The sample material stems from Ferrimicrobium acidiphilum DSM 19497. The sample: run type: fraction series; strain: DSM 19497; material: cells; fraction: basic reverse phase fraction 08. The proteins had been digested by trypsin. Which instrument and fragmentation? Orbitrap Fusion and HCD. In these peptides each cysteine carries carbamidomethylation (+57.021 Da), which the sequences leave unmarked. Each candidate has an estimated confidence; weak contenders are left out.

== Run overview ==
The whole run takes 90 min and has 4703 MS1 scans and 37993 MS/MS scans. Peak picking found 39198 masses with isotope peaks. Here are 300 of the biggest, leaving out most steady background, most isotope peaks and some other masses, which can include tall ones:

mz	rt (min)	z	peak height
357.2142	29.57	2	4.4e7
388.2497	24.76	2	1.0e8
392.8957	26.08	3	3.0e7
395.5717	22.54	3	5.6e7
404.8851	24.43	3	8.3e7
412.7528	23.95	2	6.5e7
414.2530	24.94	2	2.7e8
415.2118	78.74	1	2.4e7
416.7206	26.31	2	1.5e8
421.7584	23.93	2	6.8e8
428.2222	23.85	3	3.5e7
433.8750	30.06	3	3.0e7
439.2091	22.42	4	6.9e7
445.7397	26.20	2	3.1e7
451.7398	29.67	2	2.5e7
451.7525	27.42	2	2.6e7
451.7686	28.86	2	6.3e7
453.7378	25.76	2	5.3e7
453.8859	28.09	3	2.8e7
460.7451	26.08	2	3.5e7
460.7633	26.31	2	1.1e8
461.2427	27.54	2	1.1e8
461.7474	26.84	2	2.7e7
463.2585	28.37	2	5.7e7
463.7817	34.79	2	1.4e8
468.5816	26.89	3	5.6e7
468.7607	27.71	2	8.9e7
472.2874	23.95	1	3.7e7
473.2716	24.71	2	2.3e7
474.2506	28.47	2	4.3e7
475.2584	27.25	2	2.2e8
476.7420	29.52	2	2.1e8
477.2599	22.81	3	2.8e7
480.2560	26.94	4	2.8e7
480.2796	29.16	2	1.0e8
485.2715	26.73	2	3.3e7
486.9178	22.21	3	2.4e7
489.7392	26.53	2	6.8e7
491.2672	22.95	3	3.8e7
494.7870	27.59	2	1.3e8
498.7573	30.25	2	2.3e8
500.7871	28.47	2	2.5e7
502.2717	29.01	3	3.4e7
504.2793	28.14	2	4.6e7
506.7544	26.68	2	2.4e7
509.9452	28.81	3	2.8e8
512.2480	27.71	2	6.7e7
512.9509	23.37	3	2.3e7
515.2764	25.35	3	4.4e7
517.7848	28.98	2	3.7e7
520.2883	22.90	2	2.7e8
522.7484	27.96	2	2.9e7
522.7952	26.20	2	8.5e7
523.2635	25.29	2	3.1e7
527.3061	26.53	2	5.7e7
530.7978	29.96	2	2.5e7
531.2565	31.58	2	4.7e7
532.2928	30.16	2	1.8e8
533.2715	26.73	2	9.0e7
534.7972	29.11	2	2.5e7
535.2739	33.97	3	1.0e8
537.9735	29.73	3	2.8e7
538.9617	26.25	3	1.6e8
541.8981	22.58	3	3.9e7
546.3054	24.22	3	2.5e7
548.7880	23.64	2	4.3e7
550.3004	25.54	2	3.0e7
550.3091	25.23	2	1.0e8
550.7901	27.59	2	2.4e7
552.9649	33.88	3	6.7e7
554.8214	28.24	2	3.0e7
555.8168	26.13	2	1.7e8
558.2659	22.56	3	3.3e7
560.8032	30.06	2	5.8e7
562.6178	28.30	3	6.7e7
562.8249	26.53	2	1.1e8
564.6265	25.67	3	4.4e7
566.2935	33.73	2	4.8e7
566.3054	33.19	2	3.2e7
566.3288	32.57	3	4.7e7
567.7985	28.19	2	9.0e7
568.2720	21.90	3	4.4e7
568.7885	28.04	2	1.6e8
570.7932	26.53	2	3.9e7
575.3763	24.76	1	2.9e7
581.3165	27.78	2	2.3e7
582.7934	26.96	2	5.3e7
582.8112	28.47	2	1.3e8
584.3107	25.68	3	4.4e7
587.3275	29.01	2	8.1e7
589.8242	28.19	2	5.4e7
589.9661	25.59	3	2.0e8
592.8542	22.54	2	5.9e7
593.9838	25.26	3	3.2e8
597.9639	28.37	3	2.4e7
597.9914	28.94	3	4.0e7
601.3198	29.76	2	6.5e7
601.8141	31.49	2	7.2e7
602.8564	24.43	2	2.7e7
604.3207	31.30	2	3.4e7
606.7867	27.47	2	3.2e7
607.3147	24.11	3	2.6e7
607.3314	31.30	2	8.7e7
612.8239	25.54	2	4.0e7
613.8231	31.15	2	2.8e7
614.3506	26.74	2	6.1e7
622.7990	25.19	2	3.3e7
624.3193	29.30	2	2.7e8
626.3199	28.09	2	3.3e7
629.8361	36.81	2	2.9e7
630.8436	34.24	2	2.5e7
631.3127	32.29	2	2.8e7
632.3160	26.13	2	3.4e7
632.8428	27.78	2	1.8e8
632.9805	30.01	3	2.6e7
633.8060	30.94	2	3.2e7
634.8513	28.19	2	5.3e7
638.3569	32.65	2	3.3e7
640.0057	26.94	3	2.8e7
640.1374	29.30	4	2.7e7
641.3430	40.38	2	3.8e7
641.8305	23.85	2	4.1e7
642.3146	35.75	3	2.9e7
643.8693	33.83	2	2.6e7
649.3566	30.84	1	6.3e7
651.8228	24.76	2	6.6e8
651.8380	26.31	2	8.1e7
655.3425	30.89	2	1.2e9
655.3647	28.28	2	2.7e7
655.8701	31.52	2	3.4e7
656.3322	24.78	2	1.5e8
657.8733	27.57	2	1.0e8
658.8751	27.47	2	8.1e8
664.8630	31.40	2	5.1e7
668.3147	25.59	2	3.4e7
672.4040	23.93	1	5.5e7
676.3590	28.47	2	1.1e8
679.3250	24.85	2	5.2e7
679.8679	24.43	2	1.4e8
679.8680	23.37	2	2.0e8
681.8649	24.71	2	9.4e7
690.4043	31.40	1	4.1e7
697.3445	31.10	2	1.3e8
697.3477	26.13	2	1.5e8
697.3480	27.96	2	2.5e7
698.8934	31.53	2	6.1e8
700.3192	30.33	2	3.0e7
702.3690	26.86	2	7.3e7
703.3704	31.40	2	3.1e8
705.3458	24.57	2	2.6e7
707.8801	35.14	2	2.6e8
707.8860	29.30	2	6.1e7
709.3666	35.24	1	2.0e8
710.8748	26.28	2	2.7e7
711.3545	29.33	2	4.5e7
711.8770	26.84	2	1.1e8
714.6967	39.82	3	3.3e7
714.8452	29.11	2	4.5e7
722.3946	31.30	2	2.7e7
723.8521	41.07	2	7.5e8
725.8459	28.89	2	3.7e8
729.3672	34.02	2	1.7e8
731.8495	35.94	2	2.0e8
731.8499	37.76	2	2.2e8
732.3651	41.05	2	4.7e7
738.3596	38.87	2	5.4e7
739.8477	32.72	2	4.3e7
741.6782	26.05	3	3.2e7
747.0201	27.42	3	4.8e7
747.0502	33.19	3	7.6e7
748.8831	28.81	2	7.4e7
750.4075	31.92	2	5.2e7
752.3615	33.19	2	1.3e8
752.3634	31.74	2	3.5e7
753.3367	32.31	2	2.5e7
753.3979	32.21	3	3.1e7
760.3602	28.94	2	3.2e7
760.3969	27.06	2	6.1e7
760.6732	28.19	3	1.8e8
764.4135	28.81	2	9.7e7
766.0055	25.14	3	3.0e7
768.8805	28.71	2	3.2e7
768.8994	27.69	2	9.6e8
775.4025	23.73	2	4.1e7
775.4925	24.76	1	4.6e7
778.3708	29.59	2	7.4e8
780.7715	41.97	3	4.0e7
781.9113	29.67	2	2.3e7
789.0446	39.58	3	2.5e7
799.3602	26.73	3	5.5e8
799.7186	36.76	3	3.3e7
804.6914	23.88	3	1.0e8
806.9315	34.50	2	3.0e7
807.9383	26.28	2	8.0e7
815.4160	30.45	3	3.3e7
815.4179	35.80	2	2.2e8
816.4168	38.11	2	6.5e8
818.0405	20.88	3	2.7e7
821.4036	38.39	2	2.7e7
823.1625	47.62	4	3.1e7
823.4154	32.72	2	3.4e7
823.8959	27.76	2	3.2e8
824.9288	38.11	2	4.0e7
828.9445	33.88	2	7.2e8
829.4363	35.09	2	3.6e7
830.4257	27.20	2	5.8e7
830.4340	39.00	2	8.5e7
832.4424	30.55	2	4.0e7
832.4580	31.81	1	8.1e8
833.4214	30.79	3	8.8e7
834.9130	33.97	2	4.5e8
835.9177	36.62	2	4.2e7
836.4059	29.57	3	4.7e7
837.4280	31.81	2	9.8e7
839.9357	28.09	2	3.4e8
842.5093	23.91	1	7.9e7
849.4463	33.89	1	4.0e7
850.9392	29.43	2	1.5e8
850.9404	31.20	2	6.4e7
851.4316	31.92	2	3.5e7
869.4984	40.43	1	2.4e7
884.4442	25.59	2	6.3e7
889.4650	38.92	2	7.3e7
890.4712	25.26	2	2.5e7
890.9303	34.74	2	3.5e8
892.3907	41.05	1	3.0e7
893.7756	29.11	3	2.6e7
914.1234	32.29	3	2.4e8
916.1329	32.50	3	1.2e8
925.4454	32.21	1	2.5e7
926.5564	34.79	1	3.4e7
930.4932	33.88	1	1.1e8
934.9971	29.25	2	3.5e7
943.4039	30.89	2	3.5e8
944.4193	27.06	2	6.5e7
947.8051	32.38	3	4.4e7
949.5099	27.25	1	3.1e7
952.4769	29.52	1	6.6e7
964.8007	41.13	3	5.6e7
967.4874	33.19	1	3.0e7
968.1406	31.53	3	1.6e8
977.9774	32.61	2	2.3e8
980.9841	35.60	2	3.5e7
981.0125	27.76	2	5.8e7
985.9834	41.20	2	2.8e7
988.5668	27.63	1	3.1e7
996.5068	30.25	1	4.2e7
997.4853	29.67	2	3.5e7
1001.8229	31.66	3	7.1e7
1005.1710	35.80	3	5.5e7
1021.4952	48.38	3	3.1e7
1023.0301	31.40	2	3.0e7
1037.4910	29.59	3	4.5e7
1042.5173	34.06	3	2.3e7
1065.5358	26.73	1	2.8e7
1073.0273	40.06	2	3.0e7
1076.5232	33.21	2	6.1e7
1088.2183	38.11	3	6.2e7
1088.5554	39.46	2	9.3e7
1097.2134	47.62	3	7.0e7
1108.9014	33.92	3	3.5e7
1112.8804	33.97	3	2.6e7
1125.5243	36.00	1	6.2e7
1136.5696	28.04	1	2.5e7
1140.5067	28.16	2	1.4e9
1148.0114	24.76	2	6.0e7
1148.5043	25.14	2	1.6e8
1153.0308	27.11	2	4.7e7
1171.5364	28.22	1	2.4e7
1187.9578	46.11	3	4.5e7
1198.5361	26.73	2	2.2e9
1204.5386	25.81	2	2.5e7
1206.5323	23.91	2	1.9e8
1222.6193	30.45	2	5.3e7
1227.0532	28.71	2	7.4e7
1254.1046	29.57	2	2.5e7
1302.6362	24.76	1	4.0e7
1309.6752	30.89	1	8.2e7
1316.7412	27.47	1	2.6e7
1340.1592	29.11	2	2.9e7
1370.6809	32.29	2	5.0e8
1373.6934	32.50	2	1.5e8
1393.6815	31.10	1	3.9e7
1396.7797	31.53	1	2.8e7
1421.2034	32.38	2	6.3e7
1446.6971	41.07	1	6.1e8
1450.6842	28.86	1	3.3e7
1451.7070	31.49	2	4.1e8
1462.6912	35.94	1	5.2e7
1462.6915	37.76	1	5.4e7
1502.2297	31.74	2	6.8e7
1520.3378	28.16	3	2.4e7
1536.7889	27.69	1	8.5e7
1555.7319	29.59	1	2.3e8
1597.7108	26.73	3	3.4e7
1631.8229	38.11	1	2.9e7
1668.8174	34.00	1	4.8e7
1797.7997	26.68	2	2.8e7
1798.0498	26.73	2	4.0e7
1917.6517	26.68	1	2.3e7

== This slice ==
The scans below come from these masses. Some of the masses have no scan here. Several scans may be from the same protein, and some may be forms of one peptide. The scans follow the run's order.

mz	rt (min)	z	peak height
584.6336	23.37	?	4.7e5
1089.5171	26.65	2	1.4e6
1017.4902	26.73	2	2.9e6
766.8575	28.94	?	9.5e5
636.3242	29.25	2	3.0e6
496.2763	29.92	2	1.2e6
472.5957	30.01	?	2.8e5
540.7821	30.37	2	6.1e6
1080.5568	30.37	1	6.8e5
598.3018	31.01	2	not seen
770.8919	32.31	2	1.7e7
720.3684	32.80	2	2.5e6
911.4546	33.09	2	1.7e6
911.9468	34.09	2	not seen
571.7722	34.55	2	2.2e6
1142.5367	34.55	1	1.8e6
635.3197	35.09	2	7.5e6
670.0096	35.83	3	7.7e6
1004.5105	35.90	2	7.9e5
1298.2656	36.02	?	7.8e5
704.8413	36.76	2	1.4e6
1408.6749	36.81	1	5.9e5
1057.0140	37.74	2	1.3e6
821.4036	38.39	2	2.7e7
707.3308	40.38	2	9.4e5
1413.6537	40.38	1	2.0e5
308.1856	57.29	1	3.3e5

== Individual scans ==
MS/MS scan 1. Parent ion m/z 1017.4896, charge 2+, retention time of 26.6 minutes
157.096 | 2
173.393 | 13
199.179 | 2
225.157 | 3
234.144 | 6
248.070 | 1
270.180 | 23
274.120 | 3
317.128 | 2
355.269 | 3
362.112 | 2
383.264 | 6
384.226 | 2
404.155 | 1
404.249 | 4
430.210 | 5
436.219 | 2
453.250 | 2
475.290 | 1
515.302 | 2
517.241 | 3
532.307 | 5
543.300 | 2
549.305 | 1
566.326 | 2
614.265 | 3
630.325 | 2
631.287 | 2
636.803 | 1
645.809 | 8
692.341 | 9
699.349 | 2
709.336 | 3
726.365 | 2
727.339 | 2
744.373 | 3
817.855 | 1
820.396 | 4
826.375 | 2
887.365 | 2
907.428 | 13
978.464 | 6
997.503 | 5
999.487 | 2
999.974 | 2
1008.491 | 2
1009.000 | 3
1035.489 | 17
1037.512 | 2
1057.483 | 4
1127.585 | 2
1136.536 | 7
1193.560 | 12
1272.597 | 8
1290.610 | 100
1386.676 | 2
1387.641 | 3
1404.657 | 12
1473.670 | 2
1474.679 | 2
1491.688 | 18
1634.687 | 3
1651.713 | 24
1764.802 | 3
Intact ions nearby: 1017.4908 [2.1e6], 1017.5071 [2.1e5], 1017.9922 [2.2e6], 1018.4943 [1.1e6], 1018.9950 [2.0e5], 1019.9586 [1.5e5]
Sequence: GVLICSNPGTGASQCGAGISK (confidence 99%)
Marked peaks:
- y2, 234.144
- y4, 404.249
- y5, 475.290
- y6, 532.307
- y7, 692.341
- y8, 820.396
- y9, 907.428
- y10, 978.464
- y11, 1035.489
- y12, 1136.536
- y13, 1193.560
- y14, 1290.610
- y14++, 645.809
- y15, 1404.657
- y16, 1491.688
- y17, 1651.713
- y17++, 826.375
- y18, 1764.802
- b2, 157.096
- b3, 270.180
- b4, 383.264
- b5, 543.300
- b6, 630.325
- b7, 744.373
- b10, 999.487
- y14-H2O, 1272.597
- y14-H2O++, 636.803
- y15-NH3, 1387.641
- y16-H2O, 1473.670
- y16-NH3, 1474.679
- y17-NH3, 1634.687
- y17-NH3++, 817.855
- b7-H2O, 726.365
- b7-NH3, 727.339
- a4, 355.269
- a5, 515.302
- p-H2O++, 1008.491
- internal-CS, 248.070
- internal-IC, 274.120
- internal-CSN, 362.112
- p-H2O++ isotope, 1009.000

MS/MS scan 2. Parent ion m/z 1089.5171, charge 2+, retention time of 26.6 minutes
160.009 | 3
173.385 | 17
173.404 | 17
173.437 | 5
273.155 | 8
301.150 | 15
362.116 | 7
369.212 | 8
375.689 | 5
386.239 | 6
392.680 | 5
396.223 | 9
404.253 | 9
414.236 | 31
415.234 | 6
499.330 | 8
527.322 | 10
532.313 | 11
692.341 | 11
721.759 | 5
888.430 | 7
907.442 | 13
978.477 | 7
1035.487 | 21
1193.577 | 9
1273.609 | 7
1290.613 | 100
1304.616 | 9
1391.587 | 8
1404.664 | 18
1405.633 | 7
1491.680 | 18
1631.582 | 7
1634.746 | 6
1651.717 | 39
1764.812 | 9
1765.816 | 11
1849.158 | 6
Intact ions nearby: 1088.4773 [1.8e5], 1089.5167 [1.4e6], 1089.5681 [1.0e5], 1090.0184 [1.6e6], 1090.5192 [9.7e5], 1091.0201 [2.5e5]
Relative to scan 1, the neutral mass is about 144.05 Da heavier. Shared peaks include scan 1's y10, y11, y13, y14, y15, y16, y17 and y18. Moved by the same mass: scan 1's b2 to 301.150 (b4 here), b3 to 414.236 (b5 here), b4 to 527.322 (b6 here), b7 to 888.430 (b9 here).
Sequence: SGGVLICSNPGTGASQCGAGISK (confidence 99%)
Marked peaks:
- y4, 404.253
- y6, 532.313
- y7, 692.341
- y9, 907.442
- y10, 978.477
- y11, 1035.487
- y13, 1193.577
- y14, 1290.613
- y15, 1404.664
- y16, 1491.680
- y17, 1651.717
- y18, 1764.812
- b4, 301.150
- b5, 414.236
- b6, 527.322
- b9, 888.430
- y4-H2O, 386.239
- y14-NH3, 1273.609
- b5-H2O, 396.223
- a4, 273.155
- a6, 499.330
- internal-CSN, 362.116
- y18 isotope, 1765.816

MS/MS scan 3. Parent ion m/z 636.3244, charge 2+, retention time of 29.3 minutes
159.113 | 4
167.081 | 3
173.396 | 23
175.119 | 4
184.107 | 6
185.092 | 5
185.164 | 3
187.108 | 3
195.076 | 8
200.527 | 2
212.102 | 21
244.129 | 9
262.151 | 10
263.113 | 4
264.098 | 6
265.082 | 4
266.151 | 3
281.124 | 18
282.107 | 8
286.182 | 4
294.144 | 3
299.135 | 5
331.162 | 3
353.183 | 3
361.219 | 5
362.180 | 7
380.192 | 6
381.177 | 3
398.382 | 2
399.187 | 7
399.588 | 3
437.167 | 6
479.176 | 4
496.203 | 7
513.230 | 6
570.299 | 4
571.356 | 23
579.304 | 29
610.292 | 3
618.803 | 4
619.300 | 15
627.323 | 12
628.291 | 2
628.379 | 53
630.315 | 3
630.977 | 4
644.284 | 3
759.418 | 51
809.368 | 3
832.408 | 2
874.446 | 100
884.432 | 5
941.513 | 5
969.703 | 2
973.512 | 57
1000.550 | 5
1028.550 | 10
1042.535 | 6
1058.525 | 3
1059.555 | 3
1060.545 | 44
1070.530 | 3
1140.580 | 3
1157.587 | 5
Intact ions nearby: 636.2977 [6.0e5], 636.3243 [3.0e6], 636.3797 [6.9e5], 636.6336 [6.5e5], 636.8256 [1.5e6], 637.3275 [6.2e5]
Sequence: NPSVDMGPLVSR (confidence 99%)
Marked peaks:
- y1, 175.119
- y2, 262.151
- y3, 361.219
- y5, 571.356
- y6, 628.379
- y7, 759.418
- y8, 874.446
- y9, 973.512
- y10, 1060.545
- y11++, 579.304
- b2, 212.102
- b3, 299.135
- b5, 513.230
- y10-H2O, 1042.535
- y11-NH3, 1140.580
- y11-H2O++, 570.299
- b2-NH3, 195.076
- b3-H2O, 281.124
- b3-NH3, 282.107
- b4-H2O, 380.192
- b4-NH3, 381.177
- b5-NH3, 496.203
- a2, 184.107
- p-H2O++, 627.323
- internal-SV-CO, 159.113
- internal-PS-H2O, 167.081
- internal-PS, 185.092
- internal-SV, 187.108
- internal-PSVD, 399.187

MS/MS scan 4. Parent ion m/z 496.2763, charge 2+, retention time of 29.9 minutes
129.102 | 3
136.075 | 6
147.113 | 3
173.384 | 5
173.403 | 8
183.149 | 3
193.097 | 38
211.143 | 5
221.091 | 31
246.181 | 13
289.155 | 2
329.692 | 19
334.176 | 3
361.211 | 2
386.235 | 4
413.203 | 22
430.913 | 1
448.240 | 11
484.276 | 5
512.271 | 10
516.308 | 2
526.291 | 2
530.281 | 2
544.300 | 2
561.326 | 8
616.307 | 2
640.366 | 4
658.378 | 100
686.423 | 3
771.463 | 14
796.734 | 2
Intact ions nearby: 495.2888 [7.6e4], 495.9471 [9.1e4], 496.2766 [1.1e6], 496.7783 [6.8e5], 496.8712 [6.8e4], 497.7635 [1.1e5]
Sequence: GYLPLSDVK (confidence 99%)
Marked peaks:
- y1, 147.113
- y2, 246.181
- y3, 361.211
- y4, 448.240
- y5, 561.326
- y6, 658.378
- y6++, 329.692
- y7, 771.463
- y7++, 386.235
- b2, 221.091
- b3, 334.176
- y1-H2O, 129.102
- y5-NH3, 544.300
- y6-H2O, 640.366
- a2, 193.097
- internal-LP-CO, 183.149
- internal-LP, 211.143
- internal-PLSD, 413.203
- internal-PLSDV, 512.271
- Y immonium, 136.075

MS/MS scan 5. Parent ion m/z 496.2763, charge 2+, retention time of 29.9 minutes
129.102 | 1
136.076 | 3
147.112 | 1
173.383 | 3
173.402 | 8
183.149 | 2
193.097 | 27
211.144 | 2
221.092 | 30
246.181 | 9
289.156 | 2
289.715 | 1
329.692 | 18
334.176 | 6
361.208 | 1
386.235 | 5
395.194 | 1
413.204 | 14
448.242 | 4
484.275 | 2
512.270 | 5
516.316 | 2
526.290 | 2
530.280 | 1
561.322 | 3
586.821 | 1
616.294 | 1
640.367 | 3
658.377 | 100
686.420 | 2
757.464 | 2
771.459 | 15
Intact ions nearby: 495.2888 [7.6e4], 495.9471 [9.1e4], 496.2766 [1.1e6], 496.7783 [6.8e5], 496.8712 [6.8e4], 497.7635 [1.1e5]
The same precursor as scan 4 and at about the same time. Shared peaks include that scan's y2, y3, y4, y5, y6, y6++, y7 and y7++.
Sequence: GYLPLSDVK (confidence 99%)
Marked peaks:
- y1, 147.112
- y2, 246.181
- y3, 361.208
- y4, 448.242
- y5, 561.322
- y6, 658.377
- y6++, 329.692
- y7, 771.459
- y7++, 386.235
- b2, 221.092
- b3, 334.176
- y1-H2O, 129.102
- y6-H2O, 640.367
- a2, 193.097
- internal-LP-CO, 183.149
- internal-LP, 211.144
- internal-PLSD, 413.204
- internal-PLSDV, 512.270
- Y immonium, 136.076

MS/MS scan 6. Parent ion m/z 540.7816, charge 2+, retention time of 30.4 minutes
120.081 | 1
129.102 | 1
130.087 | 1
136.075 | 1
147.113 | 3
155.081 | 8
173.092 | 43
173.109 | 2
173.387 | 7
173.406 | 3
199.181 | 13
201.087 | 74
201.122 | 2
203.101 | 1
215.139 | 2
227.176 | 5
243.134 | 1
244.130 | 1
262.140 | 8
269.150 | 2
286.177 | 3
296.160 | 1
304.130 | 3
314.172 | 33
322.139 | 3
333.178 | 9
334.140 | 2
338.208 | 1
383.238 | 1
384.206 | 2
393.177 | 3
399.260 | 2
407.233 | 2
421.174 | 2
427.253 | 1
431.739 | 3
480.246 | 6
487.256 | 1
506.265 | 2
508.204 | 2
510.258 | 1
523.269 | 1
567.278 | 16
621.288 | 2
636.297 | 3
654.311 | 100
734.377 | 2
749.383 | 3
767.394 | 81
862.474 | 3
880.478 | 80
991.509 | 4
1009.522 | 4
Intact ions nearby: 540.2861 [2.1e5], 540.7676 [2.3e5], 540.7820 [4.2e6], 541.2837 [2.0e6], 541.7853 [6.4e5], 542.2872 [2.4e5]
Sequence: AELLSSFADK (confidence 99%)
Marked peaks:
- y1, 147.113
- y2, 262.140
- y3, 333.178
- y4, 480.246
- y5, 567.278
- y6, 654.311
- y7, 767.394
- y8, 880.478
- y9, 1009.522
- b2, 201.087
- b3, 314.172
- b4, 427.253
- y1-H2O, 129.102
- y1-NH3, 130.087
- y2-H2O, 244.130
- y6-H2O, 636.297
- y7-H2O, 749.383
- y8-H2O, 862.474
- y8-H2O++, 431.739
- y9-H2O, 991.509
- b3-H2O, 296.160
- a2, 173.092
- a3, 286.177
- a4, 399.260
- internal-LL-CO, 199.181
- internal-LS, 201.122
- internal-EL-CO, 215.139
- internal-LL, 227.176
- internal-EL, 243.134
- internal-SSF-H2O, 304.130
- internal-SSF, 322.139
- internal-FAD, 334.140
- internal-SSFA, 393.177
- internal-SFAD, 421.174
- F immonium, 120.081

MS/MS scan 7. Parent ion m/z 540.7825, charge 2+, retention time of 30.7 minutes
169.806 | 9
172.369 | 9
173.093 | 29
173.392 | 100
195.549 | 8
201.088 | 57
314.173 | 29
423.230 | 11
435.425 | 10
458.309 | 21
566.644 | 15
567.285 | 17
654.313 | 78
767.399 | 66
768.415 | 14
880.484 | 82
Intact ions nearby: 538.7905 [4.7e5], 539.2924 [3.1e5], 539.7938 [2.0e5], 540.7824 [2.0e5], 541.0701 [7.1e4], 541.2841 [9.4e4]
Same precursor as scan 6 and at about the same time. Recurring here: scan 6's b2, b3, y5, y6, y7 and y8.
Sequence: AELLSSFADK (confidence 90%)
Marked peaks:
- y5, 567.285
- y6, 654.313
- y7, 767.399
- y8, 880.484
- b2, 201.088
- b3, 314.173
- a2, 173.093

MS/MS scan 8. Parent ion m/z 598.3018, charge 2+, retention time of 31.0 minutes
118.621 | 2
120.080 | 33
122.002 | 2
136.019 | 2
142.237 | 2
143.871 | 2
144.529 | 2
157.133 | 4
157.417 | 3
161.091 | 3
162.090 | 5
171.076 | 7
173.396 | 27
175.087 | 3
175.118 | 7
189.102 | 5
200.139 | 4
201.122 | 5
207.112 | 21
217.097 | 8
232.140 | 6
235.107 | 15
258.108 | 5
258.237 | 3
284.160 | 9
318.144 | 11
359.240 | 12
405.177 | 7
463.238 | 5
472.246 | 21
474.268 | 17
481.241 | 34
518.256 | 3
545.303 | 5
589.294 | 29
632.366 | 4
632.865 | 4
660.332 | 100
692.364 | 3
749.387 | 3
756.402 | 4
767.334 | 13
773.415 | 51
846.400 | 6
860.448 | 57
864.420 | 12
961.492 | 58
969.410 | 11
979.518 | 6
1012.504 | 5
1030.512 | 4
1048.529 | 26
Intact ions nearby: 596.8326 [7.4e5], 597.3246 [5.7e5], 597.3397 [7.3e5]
Sequence: FSTSLADDLAR (confidence 99%)
Marked peaks:
- y1, 175.118
- y3, 359.240
- y4, 474.268
- y5, 589.294
- y6, 660.332
- y7, 773.415
- y8, 860.448
- y9, 961.492
- y10, 1048.529
- b2, 235.107
- y9-H2O++, 472.246
- y10-H2O, 1030.512
- b2-H2O, 217.097
- b3-H2O, 318.144
- b4-H2O, 405.177
- b5-H2O, 518.256
- a2, 207.112
- internal-SL, 201.122
- F immonium, 120.080

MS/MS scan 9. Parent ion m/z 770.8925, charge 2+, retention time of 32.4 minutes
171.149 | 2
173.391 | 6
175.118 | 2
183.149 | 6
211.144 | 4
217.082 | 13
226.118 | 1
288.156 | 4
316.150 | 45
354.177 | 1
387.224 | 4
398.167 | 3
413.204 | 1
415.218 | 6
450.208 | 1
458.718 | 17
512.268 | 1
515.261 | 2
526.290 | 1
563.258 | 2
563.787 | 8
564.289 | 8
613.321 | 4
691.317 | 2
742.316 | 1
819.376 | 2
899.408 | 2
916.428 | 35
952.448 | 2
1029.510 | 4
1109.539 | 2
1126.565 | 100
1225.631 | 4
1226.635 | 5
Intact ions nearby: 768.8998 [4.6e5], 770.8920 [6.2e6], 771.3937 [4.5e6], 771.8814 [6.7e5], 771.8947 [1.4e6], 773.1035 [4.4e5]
Sequence: TDVVPLPQQSWDR (confidence 99%)
Marked peaks:
- y1, 175.118
- y4, 563.258
- y5, 691.317
- y6, 819.376
- y7, 916.428
- y7++, 458.718
- y8, 1029.510
- y8++, 515.261
- y9, 1126.565
- y9++, 563.787
- y10, 1225.631
- y10++, 613.321
- b2, 217.082
- b3, 316.150
- b4, 415.218
- b5, 512.268
- y7-NH3, 899.408
- y7-NH3++, 450.208
- y9-NH3, 1109.539
- a3, 288.156
- a4, 387.224
- internal-PL-CO, 183.149
- internal-PL, 211.144
- internal-PQ, 226.118
- internal-PQQ, 354.177
- internal-PQQSWD, 742.316
- y9++ isotope, 564.289
- y10 isotope, 1226.635

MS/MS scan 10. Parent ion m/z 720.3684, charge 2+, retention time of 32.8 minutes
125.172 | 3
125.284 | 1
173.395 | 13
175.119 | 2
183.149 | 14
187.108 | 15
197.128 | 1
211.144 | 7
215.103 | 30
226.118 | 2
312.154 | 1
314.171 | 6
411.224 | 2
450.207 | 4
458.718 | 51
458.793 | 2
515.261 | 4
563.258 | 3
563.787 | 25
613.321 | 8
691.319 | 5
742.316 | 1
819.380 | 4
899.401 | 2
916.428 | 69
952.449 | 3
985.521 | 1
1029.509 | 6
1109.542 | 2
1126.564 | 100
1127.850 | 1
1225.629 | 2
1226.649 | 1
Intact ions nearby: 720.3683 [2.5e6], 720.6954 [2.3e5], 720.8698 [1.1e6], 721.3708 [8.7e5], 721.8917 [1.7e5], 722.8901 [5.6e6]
Against scan 9, the neutral mass is about 101.05 Da lighter. The peaks in common include scan 9's y7, y7++, y8, y8++, y9, y9++, y10 and y10++. Shifted by that mass: that scan's b3 to 215.103 (b2 here), b4 to 314.171 (b3 here), b5 to 411.224 (b4 here).
Sequence: DVVPLPQQSWDR (confidence 99%)
Marked peaks:
- y1, 175.119
- y4, 563.258
- y5, 691.319
- y6, 819.380
- y7, 916.428
- y7++, 458.718
- y8, 1029.509
- y8++, 515.261
- y9, 1126.564
- y9++, 563.787
- y10, 1225.629
- y10++, 613.321
- b2, 215.103
- b3, 314.171
- b4, 411.224
- y7-NH3, 899.401
- y7-NH3++, 450.207
- y9-NH3, 1109.542
- a2, 187.108
- internal-PL-CO, 183.149
- internal-VP, 197.128
- internal-PL, 211.144
- internal-PQ, 226.118
- internal-PQQSWD, 742.316

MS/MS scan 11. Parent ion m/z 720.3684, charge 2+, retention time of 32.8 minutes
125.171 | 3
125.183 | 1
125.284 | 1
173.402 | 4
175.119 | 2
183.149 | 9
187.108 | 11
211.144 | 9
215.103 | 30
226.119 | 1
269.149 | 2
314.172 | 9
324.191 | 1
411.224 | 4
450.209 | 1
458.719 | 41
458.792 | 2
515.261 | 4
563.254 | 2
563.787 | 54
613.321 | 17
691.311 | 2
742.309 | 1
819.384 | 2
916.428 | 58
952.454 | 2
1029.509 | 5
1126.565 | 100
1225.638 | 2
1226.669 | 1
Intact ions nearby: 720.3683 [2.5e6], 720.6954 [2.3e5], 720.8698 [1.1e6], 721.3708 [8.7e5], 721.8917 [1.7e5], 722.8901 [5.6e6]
The same precursor as scan 10 and at about the same time. Shared peaks include scan 10's y7, y7++, y8, y8++, y9, y9++, y10 and y10++.
Sequence: DVVPLPQQSWDR (confidence 99%)
Marked peaks:
- y1, 175.119
- y4, 563.254
- y5, 691.311
- y6, 819.384
- y7, 916.428
- y7++, 458.719
- y8, 1029.509
- y8++, 515.261
- y9, 1126.565
- y9++, 563.787
- y10, 1225.638
- y10++, 613.321
- b2, 215.103
- b3, 314.172
- b4, 411.224
- y7-NH3++, 450.209
- a2, 187.108
- internal-PL-CO, 183.149
- internal-PL, 211.144
- internal-PQ, 226.119

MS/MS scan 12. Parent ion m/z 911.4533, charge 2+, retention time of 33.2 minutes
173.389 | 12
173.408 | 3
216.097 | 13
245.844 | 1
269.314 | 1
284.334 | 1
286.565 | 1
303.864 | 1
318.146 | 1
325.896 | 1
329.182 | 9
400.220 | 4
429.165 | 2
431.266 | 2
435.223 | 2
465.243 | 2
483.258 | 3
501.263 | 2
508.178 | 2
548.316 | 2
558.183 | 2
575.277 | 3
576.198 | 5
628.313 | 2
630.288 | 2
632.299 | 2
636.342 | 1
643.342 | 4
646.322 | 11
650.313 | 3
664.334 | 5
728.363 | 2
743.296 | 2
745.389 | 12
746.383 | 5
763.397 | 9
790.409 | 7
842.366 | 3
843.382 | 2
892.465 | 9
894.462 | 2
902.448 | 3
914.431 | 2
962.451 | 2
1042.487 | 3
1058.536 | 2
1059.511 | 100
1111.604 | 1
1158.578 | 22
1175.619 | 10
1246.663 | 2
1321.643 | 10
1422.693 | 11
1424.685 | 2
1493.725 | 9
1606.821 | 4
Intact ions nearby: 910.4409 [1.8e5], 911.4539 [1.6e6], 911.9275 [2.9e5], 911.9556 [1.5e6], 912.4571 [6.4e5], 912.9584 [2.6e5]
Sequence: SQIATYVPGN(deam)FPDNVAK (confidence 98%)
Marked peaks:
- y4, 431.266
- y6, 643.342
- y7, 790.409
- y9, 962.451
- y10, 1059.511
- y11, 1158.578
- y12, 1321.643
- y13, 1422.693
- y14, 1493.725
- y15, 1606.821
- b2, 216.097
- b3, 329.182
- b4, 400.220
- b5, 501.263
- b6, 664.334
- b7, 763.397
- y10-NH3, 1042.487
- b5-H2O, 483.258
- b6-H2O, 646.322
- b7-H2O, 745.389
- p-H2O++, 902.448
- internal-ATYV, 435.223

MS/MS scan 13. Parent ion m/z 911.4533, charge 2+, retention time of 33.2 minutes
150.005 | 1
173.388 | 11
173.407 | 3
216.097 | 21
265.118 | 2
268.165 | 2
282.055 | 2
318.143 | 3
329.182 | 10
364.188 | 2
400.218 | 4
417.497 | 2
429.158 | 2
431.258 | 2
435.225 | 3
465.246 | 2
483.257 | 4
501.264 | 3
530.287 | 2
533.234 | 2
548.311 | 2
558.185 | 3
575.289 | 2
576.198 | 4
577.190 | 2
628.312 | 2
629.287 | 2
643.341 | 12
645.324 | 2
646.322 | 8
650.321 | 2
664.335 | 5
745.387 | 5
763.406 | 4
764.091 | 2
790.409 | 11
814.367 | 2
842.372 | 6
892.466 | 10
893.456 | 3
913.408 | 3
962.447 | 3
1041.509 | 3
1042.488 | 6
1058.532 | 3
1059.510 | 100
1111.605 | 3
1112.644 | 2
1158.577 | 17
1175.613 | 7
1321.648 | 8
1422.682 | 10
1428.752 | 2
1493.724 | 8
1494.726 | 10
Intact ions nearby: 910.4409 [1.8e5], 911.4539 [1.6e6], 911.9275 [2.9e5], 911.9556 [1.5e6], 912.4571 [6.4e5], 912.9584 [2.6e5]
The same precursor as scan 12 and at about the same time. Recurring here: that scan's y6, y7, y9, y10, y11, y12, y13 and y14.
Sequence: SQIATYVPGN(deam)FPDNVAK (confidence 98%)
Marked peaks:
- y4, 431.258
- y6, 643.341
- y7, 790.409
- y9, 962.447
- y10, 1059.510
- y11, 1158.577
- y12, 1321.648
- y13, 1422.682
- y14, 1493.724
- b2, 216.097
- b3, 329.182
- b4, 400.218
- b5, 501.264
- b6, 664.335
- b7, 763.406
- y10-H2O, 1041.509
- y10-NH3, 1042.488
- b5-H2O, 483.257
- b6-H2O, 646.322
- b7-H2O, 745.387
- internal-TY, 265.118
- internal-TYV, 364.188
- internal-ATYV, 435.225
- y14 isotope, 1494.726

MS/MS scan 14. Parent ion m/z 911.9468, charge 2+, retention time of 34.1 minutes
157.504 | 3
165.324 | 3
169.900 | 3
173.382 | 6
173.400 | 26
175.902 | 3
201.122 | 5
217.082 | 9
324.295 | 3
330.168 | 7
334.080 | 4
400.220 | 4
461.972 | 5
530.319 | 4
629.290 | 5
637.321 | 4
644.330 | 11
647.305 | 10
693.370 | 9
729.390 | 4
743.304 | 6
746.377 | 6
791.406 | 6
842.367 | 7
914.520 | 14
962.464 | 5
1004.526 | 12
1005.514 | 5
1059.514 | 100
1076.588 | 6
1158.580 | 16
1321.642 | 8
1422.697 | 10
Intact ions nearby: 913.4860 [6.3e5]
Relative to scan 12, this peptide measures about 0.99 Da heavier. Recurring here: scan 12's y9, y10, y11, y12 and y13. Shifted by that mass: scan 12's b2 to 217.082, b3 to 330.168, y6 to 644.330, y7 to 791.406.
Sequence: SQ(deam)IATYVPGNFPDN(deam)VAK (confidence 98%)
Marked peaks:
- y6, 644.330
- y7, 791.406
- y9, 962.464
- y10, 1059.514
- y11, 1158.580
- y12, 1321.642
- y13, 1422.697
- b2, 217.082
- b3, 330.168
- y2-NH3, 201.122
- b6-H2O, 647.305
- b7-H2O, 746.377

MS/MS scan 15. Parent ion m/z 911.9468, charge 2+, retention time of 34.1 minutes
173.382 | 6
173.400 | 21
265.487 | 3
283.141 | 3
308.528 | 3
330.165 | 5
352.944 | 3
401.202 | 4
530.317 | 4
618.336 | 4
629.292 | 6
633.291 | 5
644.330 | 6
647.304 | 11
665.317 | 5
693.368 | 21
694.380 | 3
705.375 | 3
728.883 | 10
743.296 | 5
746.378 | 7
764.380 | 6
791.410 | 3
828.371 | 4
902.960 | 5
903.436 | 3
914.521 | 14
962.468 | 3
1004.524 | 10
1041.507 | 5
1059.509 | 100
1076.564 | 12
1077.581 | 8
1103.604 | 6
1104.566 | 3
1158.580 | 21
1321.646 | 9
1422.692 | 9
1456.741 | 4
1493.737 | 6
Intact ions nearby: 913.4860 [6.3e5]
Same precursor as scan 14 and at about the same time. Recurring here: that scan's b3, y6, y9, y10, y11, y12 and y13.
Sequence: SQ(deam)IATYVPGNFPDN(deam)VAK (confidence 85%); else another sequence or form (confidence 15%)
Marked peaks:
- y6, 644.330
- y9, 962.468
- y10, 1059.509
- y11, 1158.580
- y12, 1321.646
- y13, 1422.692
- y14, 1493.737
- b3, 330.165
- b4, 401.202
- b6, 665.317
- b7, 764.380
- y10-H2O, 1041.507
- b6-H2O, 647.304
- b7-H2O, 746.378
- p-NH3++, 903.436

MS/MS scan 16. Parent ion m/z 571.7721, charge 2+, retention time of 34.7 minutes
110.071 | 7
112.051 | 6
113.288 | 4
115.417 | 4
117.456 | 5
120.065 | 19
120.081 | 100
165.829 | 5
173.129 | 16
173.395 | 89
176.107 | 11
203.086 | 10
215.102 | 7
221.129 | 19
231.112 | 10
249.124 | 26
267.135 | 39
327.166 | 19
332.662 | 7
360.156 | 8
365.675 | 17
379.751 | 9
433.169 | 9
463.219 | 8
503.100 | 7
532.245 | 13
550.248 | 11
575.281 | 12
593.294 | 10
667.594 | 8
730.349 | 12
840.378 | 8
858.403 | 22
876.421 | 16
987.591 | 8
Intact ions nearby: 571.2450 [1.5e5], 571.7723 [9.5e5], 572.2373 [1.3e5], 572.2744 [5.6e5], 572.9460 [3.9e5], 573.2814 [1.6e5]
Sequence: FTVDSPTQFT (confidence 99%)
Marked peaks:
- y1, 120.065
- y2, 267.135
- y5, 593.294
- b2, 249.124
- b4, 463.219
- b5, 550.248
- b8, 876.421
- y5-H2O, 575.281
- b2-H2O, 231.112
- b5-H2O, 532.245
- b7-H2O, 730.349
- b8-H2O, 858.403
- a2, 221.129
- internal-VD, 215.102
- internal-PTQ, 327.166
- F immonium, 120.081

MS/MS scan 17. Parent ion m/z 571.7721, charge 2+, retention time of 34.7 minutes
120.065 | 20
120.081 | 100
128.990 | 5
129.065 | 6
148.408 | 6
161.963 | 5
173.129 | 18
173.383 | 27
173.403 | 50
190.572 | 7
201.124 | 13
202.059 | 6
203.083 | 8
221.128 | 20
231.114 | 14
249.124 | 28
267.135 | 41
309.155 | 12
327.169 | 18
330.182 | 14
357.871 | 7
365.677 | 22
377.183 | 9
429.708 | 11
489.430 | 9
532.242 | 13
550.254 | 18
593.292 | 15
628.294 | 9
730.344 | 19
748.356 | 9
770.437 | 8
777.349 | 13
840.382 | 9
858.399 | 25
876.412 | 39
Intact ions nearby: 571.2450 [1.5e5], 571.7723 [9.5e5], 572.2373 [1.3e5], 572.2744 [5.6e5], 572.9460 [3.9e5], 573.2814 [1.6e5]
The same precursor as scan 16 and at about the same time. Shared peaks include that scan's b2, b5, b8, y1, y2 and y5.
Sequence: FTVDSPTQFT (confidence 99%)
Marked peaks:
- y1, 120.065
- y2, 267.135
- y5, 593.292
- b2, 249.124
- b5, 550.254
- b7, 748.356
- b8, 876.412
- y3-H2O, 377.183
- y7-H2O, 777.349
- b2-H2O, 231.114
- b3-H2O, 330.182
- b5-H2O, 532.242
- b7-H2O, 730.344
- b8-H2O, 858.399
- a2, 221.128
- internal-TV-CO, 173.129
- internal-TV, 201.124
- internal-PTQ-H2O, 309.155
- internal-PTQ, 327.169
- F immonium, 120.081

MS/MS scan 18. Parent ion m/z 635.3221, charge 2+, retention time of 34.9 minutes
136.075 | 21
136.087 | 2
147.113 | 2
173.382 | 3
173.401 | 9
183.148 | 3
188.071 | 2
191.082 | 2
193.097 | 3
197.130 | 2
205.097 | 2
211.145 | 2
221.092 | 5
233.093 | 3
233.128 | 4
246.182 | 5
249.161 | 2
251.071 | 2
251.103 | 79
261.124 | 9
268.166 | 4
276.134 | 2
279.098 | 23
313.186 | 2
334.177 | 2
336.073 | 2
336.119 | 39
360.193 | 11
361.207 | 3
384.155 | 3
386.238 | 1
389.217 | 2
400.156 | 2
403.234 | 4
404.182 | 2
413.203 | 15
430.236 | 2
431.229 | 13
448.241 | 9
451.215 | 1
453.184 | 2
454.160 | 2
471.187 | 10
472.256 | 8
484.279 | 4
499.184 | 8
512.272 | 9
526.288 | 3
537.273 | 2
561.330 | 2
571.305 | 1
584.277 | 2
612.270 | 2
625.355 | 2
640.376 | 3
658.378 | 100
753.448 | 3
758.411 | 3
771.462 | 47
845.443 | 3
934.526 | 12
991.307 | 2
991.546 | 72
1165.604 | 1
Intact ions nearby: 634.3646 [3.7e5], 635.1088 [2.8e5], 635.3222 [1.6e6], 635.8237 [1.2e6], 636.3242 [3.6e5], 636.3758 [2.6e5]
Against scan 4, this peptide measures about 278.09 Da heavier. The peaks in common include that scan's y1, y2, y3, y4, y5, y6, y7 and y7++. Moved by the same mass: that scan's b2 to 499.184 (b4 here), b3 to 612.270 (b5 here).
Sequence: DYGYLPLSDVK (confidence 99%)
Marked peaks:
- y1, 147.113
- y2, 246.182
- y3, 361.207
- y4, 448.241
- y5, 561.330
- y6, 658.378
- y7, 771.462
- y7++, 386.238
- y8, 934.526
- y9, 991.546
- b2, 279.098
- b3, 336.119
- b4, 499.184
- b5, 612.270
- y7-H2O, 753.448
- a2, 251.103
- a4, 471.187
- a5, 584.277
- internal-LP-CO, 183.148
- internal-YG-CO, 193.097
- internal-LP, 211.145
- internal-YG, 221.092
- internal-GYL, 334.177
- internal-YGY, 384.155
- internal-PLSD, 413.203
- internal-GYLP, 431.229
- internal-PLSDV, 512.272
- Y immonium, 136.075

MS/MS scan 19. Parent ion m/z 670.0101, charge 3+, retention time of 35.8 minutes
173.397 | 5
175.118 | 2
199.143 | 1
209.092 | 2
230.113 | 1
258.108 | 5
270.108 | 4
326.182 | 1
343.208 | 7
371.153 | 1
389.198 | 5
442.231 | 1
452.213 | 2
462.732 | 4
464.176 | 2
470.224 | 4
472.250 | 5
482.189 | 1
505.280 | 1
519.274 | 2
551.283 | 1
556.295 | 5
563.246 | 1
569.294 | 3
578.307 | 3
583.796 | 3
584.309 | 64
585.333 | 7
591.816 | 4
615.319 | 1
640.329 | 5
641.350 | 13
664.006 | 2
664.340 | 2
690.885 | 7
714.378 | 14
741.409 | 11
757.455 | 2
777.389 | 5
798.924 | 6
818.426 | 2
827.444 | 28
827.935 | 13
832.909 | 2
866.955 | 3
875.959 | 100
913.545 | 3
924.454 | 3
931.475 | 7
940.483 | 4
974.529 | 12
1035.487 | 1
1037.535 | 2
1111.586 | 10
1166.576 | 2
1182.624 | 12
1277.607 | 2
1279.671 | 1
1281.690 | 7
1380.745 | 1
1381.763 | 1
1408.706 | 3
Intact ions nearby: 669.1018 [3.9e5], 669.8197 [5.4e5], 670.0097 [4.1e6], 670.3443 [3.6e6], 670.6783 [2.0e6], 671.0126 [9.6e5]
Sequence: GAEPGDTVVAHFIEIEPAR (confidence 99%)
Marked peaks:
- y1, 175.118
- y3, 343.208
- y4, 472.250
- y5, 585.333
- y6, 714.378
- y8, 974.529
- y9, 1111.586
- y9++, 556.295
- y10, 1182.624
- y10++, 591.816
- y11, 1281.690
- y11++, 641.350
- y12++, 690.885
- y13++, 741.409
- y14++, 798.924
- y16++, 875.959
- y16+++, 584.309
- y17++, 940.483
- b3, 258.108
- y3-NH3, 326.182
- y15-H2O++, 818.426
- y16-H2O++, 866.955
- y17-H2O++, 931.475
- a3, 230.113
- p-H2O+++, 664.006
- p-NH3+++, 664.340
- internal-VV, 199.143
- internal-PGD, 270.108
- internal-PGDT, 371.153
- internal-PGDTV, 470.224
- internal-PGDTVV, 569.294

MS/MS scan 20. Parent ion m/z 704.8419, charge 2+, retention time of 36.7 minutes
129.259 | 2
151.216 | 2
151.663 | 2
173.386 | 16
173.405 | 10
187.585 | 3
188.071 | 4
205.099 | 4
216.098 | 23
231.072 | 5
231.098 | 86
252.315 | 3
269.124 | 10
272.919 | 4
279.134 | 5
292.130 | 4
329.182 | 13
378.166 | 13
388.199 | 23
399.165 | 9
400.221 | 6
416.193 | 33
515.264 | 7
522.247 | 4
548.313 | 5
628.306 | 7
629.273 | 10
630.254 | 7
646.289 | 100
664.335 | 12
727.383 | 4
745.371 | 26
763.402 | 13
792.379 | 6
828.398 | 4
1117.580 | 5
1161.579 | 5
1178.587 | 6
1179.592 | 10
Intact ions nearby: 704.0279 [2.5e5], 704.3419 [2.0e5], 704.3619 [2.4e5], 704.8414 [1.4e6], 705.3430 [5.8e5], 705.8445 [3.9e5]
Relative to scan 12, the neutral mass is about 413.22 Da lighter. Recurring here: scan 12's b2, b3, b4, b6 and b7. Moved by the same mass: scan 12's y10 to 646.289 (y6 here).
Sequence: SQIATYVPGNFPD (confidence 99%)
Marked peaks:
- y2, 231.098
- y3, 378.166
- y6, 646.289
- b2, 216.098
- b3, 329.182
- b4, 400.221
- b6, 664.335
- b7, 763.402
- b11, 1178.587
- internal-PGN, 269.124
- internal-PGNF, 416.193

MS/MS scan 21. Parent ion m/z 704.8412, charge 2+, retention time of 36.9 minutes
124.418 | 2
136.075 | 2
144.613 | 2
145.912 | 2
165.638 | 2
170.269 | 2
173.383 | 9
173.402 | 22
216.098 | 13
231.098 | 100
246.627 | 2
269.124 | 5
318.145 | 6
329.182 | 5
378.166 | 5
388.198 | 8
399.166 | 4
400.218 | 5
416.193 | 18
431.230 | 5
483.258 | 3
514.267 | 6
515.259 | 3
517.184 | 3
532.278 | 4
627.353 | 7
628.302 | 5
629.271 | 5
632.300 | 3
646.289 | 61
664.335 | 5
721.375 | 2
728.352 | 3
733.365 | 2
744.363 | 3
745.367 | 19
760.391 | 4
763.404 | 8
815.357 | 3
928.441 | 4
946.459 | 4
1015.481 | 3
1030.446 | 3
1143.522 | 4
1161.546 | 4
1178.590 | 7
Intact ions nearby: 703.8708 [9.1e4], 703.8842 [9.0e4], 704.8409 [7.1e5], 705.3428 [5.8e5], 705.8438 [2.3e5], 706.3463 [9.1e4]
The same precursor as scan 20 and at about the same time. The peaks in common include scan 20's b3, b4, b6, b7, b11, y2, y3 and y6.
Sequence: SQIATYVPGNFPD (confidence 99%)
Marked peaks:
- y2, 231.098
- y3, 378.166
- y6, 646.289
- b2, 216.098
- b3, 329.182
- b4, 400.218
- b6, 664.335
- b7, 763.404
- b11, 1178.590
- b5-H2O, 483.258
- b11-NH3, 1161.546
- internal-PGN, 269.124
- internal-PGNF, 416.193
- Y immonium, 136.075

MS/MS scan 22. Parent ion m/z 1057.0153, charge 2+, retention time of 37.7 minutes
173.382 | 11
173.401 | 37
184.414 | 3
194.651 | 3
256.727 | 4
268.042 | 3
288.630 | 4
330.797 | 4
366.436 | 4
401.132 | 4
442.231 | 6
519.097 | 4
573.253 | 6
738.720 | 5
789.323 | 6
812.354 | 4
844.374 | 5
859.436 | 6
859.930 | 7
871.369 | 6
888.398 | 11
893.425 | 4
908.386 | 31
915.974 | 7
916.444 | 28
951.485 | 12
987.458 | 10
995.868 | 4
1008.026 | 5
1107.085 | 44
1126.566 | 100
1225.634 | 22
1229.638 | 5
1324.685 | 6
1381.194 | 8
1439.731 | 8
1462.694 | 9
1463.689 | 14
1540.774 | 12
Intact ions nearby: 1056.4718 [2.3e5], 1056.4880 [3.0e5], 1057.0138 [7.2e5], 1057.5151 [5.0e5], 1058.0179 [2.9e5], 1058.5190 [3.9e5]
Against scan 9, the neutral mass is about 572.25 Da heavier. The peaks in common include that scan's y7, y9 and y10. Moved by the same mass: that scan's b2 to 789.323 (b7 here), b3 to 888.398 (b8 here), b4 to 987.458 (b9 here).
Sequence: TDNELTDVVPLPQQSWDR (confidence 90%)
Marked peaks:
- y7, 916.444
- y9, 1126.566
- y10, 1225.634
- y11, 1324.685
- y12, 1439.731
- y13, 1540.774
- b5, 573.253
- b7, 789.323
- b8, 888.398
- b9, 987.458
- b8-NH3, 871.369

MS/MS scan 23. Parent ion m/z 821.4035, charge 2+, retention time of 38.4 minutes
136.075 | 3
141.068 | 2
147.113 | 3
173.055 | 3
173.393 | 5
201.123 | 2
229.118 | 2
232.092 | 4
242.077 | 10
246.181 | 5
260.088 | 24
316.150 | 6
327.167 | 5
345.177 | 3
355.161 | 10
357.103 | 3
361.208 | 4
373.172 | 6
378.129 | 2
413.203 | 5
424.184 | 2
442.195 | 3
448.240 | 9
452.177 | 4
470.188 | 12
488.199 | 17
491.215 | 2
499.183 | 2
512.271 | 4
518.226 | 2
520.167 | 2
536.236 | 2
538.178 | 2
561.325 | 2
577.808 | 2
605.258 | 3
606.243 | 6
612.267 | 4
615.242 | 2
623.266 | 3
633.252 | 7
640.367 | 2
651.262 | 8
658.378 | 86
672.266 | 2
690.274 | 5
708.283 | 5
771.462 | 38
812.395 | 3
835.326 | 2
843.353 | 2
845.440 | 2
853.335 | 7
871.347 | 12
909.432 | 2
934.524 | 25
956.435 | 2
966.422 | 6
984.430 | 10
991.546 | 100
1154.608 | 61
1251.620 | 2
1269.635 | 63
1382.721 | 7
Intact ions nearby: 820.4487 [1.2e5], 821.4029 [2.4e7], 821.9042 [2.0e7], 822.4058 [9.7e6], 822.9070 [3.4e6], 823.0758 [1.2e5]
Compared with scan 18, the neutral mass is about 372.16 Da heavier. Shared peaks include scan 18's y2, y3, y4, y5, y6, y7, y8 and y9. Moved by the same mass: that scan's b2 to 651.262 (b6 here), b3 to 708.283 (b7 here), b4 to 871.347 (b8 here), b5 to 984.430 (b9 here).
Sequence: N(deam)GSLDYGYLPLSDVK (confidence 99%)
Marked peaks:
- y1, 147.113
- y2, 246.181
- y3, 361.208
- y4, 448.240
- y5, 561.325
- y6, 658.378
- y7, 771.462
- y8, 934.524
- y9, 991.546
- y10, 1154.608
- y10++, 577.808
- y11, 1269.635
- y12, 1382.721
- b2, 173.055
- b3, 260.088
- b4, 373.172
- b5, 488.199
- b6, 651.262
- b7, 708.283
- b8, 871.347
- b9, 984.430
- y6-H2O, 640.367
- y11-H2O, 1251.620
- b3-H2O, 242.077
- b4-H2O, 355.161
- b5-H2O, 470.188
- b6-H2O, 633.252
- b7-H2O, 690.274
- b8-H2O, 853.335
- b9-H2O, 966.422
- a3, 232.092
- a4, 345.177
- a6, 623.266
- a8, 843.353
- a9, 956.435
- p-H2O++, 812.395
- internal-SL, 201.123
- internal-LD, 229.118
- internal-SLD, 316.150
- internal-PLSD, 413.203
- internal-DYGY, 499.183
- internal-PLSDV, 512.271
- Y immonium, 136.075

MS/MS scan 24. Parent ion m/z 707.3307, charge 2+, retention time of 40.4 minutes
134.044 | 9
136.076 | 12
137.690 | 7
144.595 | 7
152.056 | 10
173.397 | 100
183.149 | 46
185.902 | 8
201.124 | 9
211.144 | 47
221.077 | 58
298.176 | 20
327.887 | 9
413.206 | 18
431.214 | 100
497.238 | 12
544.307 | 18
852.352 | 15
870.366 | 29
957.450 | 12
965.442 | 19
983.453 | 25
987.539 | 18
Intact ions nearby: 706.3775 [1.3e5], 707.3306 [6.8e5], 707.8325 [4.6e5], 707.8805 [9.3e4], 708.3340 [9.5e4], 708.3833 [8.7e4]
Sequence: NGSLDYGYLPLSD (confidence 90%)
Marked peaks:
- y1, 134.044
- y2, 221.077
- y4, 431.214
- y5, 544.307
- b8, 870.366
- b9, 983.453
- y4-H2O, 413.206
- b8-H2O, 852.352
- b9-H2O, 965.442
- internal-LP-CO, 183.149
- internal-SL, 201.124
- internal-LP, 211.144
- internal-PLS, 298.176
- internal-YGYL, 497.238
- Y immonium, 136.076

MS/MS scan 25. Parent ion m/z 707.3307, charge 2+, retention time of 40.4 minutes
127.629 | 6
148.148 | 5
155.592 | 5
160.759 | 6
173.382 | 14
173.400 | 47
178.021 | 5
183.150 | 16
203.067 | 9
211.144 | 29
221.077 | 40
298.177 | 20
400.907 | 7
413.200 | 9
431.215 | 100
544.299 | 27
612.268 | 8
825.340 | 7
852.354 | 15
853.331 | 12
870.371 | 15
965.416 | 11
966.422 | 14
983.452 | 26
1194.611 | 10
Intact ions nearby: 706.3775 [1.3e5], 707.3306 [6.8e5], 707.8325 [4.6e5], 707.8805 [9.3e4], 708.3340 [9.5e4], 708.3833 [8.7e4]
The same precursor as scan 24 and at about the same time. Recurring here: that scan's b8, b9, y2, y4 and y5.
Sequence: NGSLDYGYLPLSD (confidence 90%)
Marked peaks:
- y2, 221.077
- y4, 431.215
- y5, 544.299
- b8, 870.371
- b9, 983.452
- y2-H2O, 203.067
- y4-H2O, 413.200
- b8-H2O, 852.354
- b8-NH3, 853.331
- b9-NH3, 966.422
- internal-LP-CO, 183.150
- internal-LP, 211.144
- internal-PLS, 298.177

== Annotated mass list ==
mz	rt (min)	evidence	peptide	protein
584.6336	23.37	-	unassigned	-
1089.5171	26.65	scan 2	SGGVLICSNPGTGASQCGAGISK	Bacterial extracellular solute-binding protein (A0A0D8FX36)
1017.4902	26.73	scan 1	GVLICSNPGTGASQCGAGISK	Bacterial extracellular solute-binding protein (A0A0D8FX36)
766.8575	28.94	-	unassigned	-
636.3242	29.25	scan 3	NPSVDMGPLVSR	boxD
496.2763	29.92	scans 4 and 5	GYLPLSDVK	Bacterial extracellular solute-binding protein (A0A0D8FX36)
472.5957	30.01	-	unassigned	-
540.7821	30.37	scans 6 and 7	AELLSSFADK	boxD
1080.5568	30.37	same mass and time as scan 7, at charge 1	AELLSSFADK	boxD
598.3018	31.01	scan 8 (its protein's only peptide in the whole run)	FSTSLADDLAR	cca (rests on one peptide)
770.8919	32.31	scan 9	TDVVPLPQQSWDR	Bacterial extracellular solute-binding protein (A0A0D8FX36)
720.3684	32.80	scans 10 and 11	DVVPLPQQSWDR	Bacterial extracellular solute-binding protein (A0A0D8FX36)
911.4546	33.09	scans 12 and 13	SQIATYVPGN(deam)FPDNVAK	Bacterial extracellular solute-binding protein (A0A0D8FX36)
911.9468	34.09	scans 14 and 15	SQ(deam)IATYVPGNFPDN(deam)VAK	Bacterial extracellular solute-binding protein (A0A0D8FX36)
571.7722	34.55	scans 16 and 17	FTVDSPTQFT	Bacterial extracellular solute-binding protein (A0A0D8FX36)
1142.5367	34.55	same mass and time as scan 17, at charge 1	FTVDSPTQFT	Bacterial extracellular solute-binding protein (A0A0D8FX36)
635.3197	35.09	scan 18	DYGYLPLSDVK	Bacterial extracellular solute-binding protein (A0A0D8FX36)
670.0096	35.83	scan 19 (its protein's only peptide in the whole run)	GAEPGDTVVAHFIEIEPAR	Acetamidase/formamidase family protein (A0A0D8FTY4) (rests on one peptide)
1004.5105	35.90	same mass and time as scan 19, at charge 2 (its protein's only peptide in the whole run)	GAEPGDTVVAHFIEIEPAR	Acetamidase/formamidase family protein (A0A0D8FTY4) (rests on one peptide)
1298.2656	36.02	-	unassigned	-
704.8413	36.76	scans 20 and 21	SQIATYVPGNFPD	Bacterial extracellular solute-binding protein (A0A0D8FX36)
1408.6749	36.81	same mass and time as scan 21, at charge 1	SQIATYVPGNFPD	Bacterial extracellular solute-binding protein (A0A0D8FX36)
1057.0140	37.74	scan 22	TDNELTDVVPLPQQSWDR	Bacterial extracellular solute-binding protein (A0A0D8FX36)
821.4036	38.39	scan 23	N(deam)GSLDYGYLPLSDVK	Bacterial extracellular solute-binding protein (A0A0D8FX36)
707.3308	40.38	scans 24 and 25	NGSLDYGYLPLSD	Bacterial extracellular solute-binding protein (A0A0D8FX36)
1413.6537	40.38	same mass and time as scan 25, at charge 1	NGSLDYGYLPLSD	Bacterial extracellular solute-binding protein (A0A0D8FX36)
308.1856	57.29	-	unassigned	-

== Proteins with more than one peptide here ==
- Scans 1, 2, 4, 5, 9, 10, 11, 12, 13, 14, 15, 16, 17, 18, 20, 21, 22, 23, 24 and 25: 12 peptides of Bacterial extracellular solute-binding protein (FEAC_02050, A0A0D8FX36). These scans cover residues 145-171, 184-201, 296-310 and 418-440 of its 605 residues.
- Scans 3, 6 and 7: 2 peptides of 3,4-dehydroadipyl-CoA semialdehyde dehydrogenase (boxD, A0A0D8FS84). These scans cover residues 65-74 and 329-340 of its 522 residues.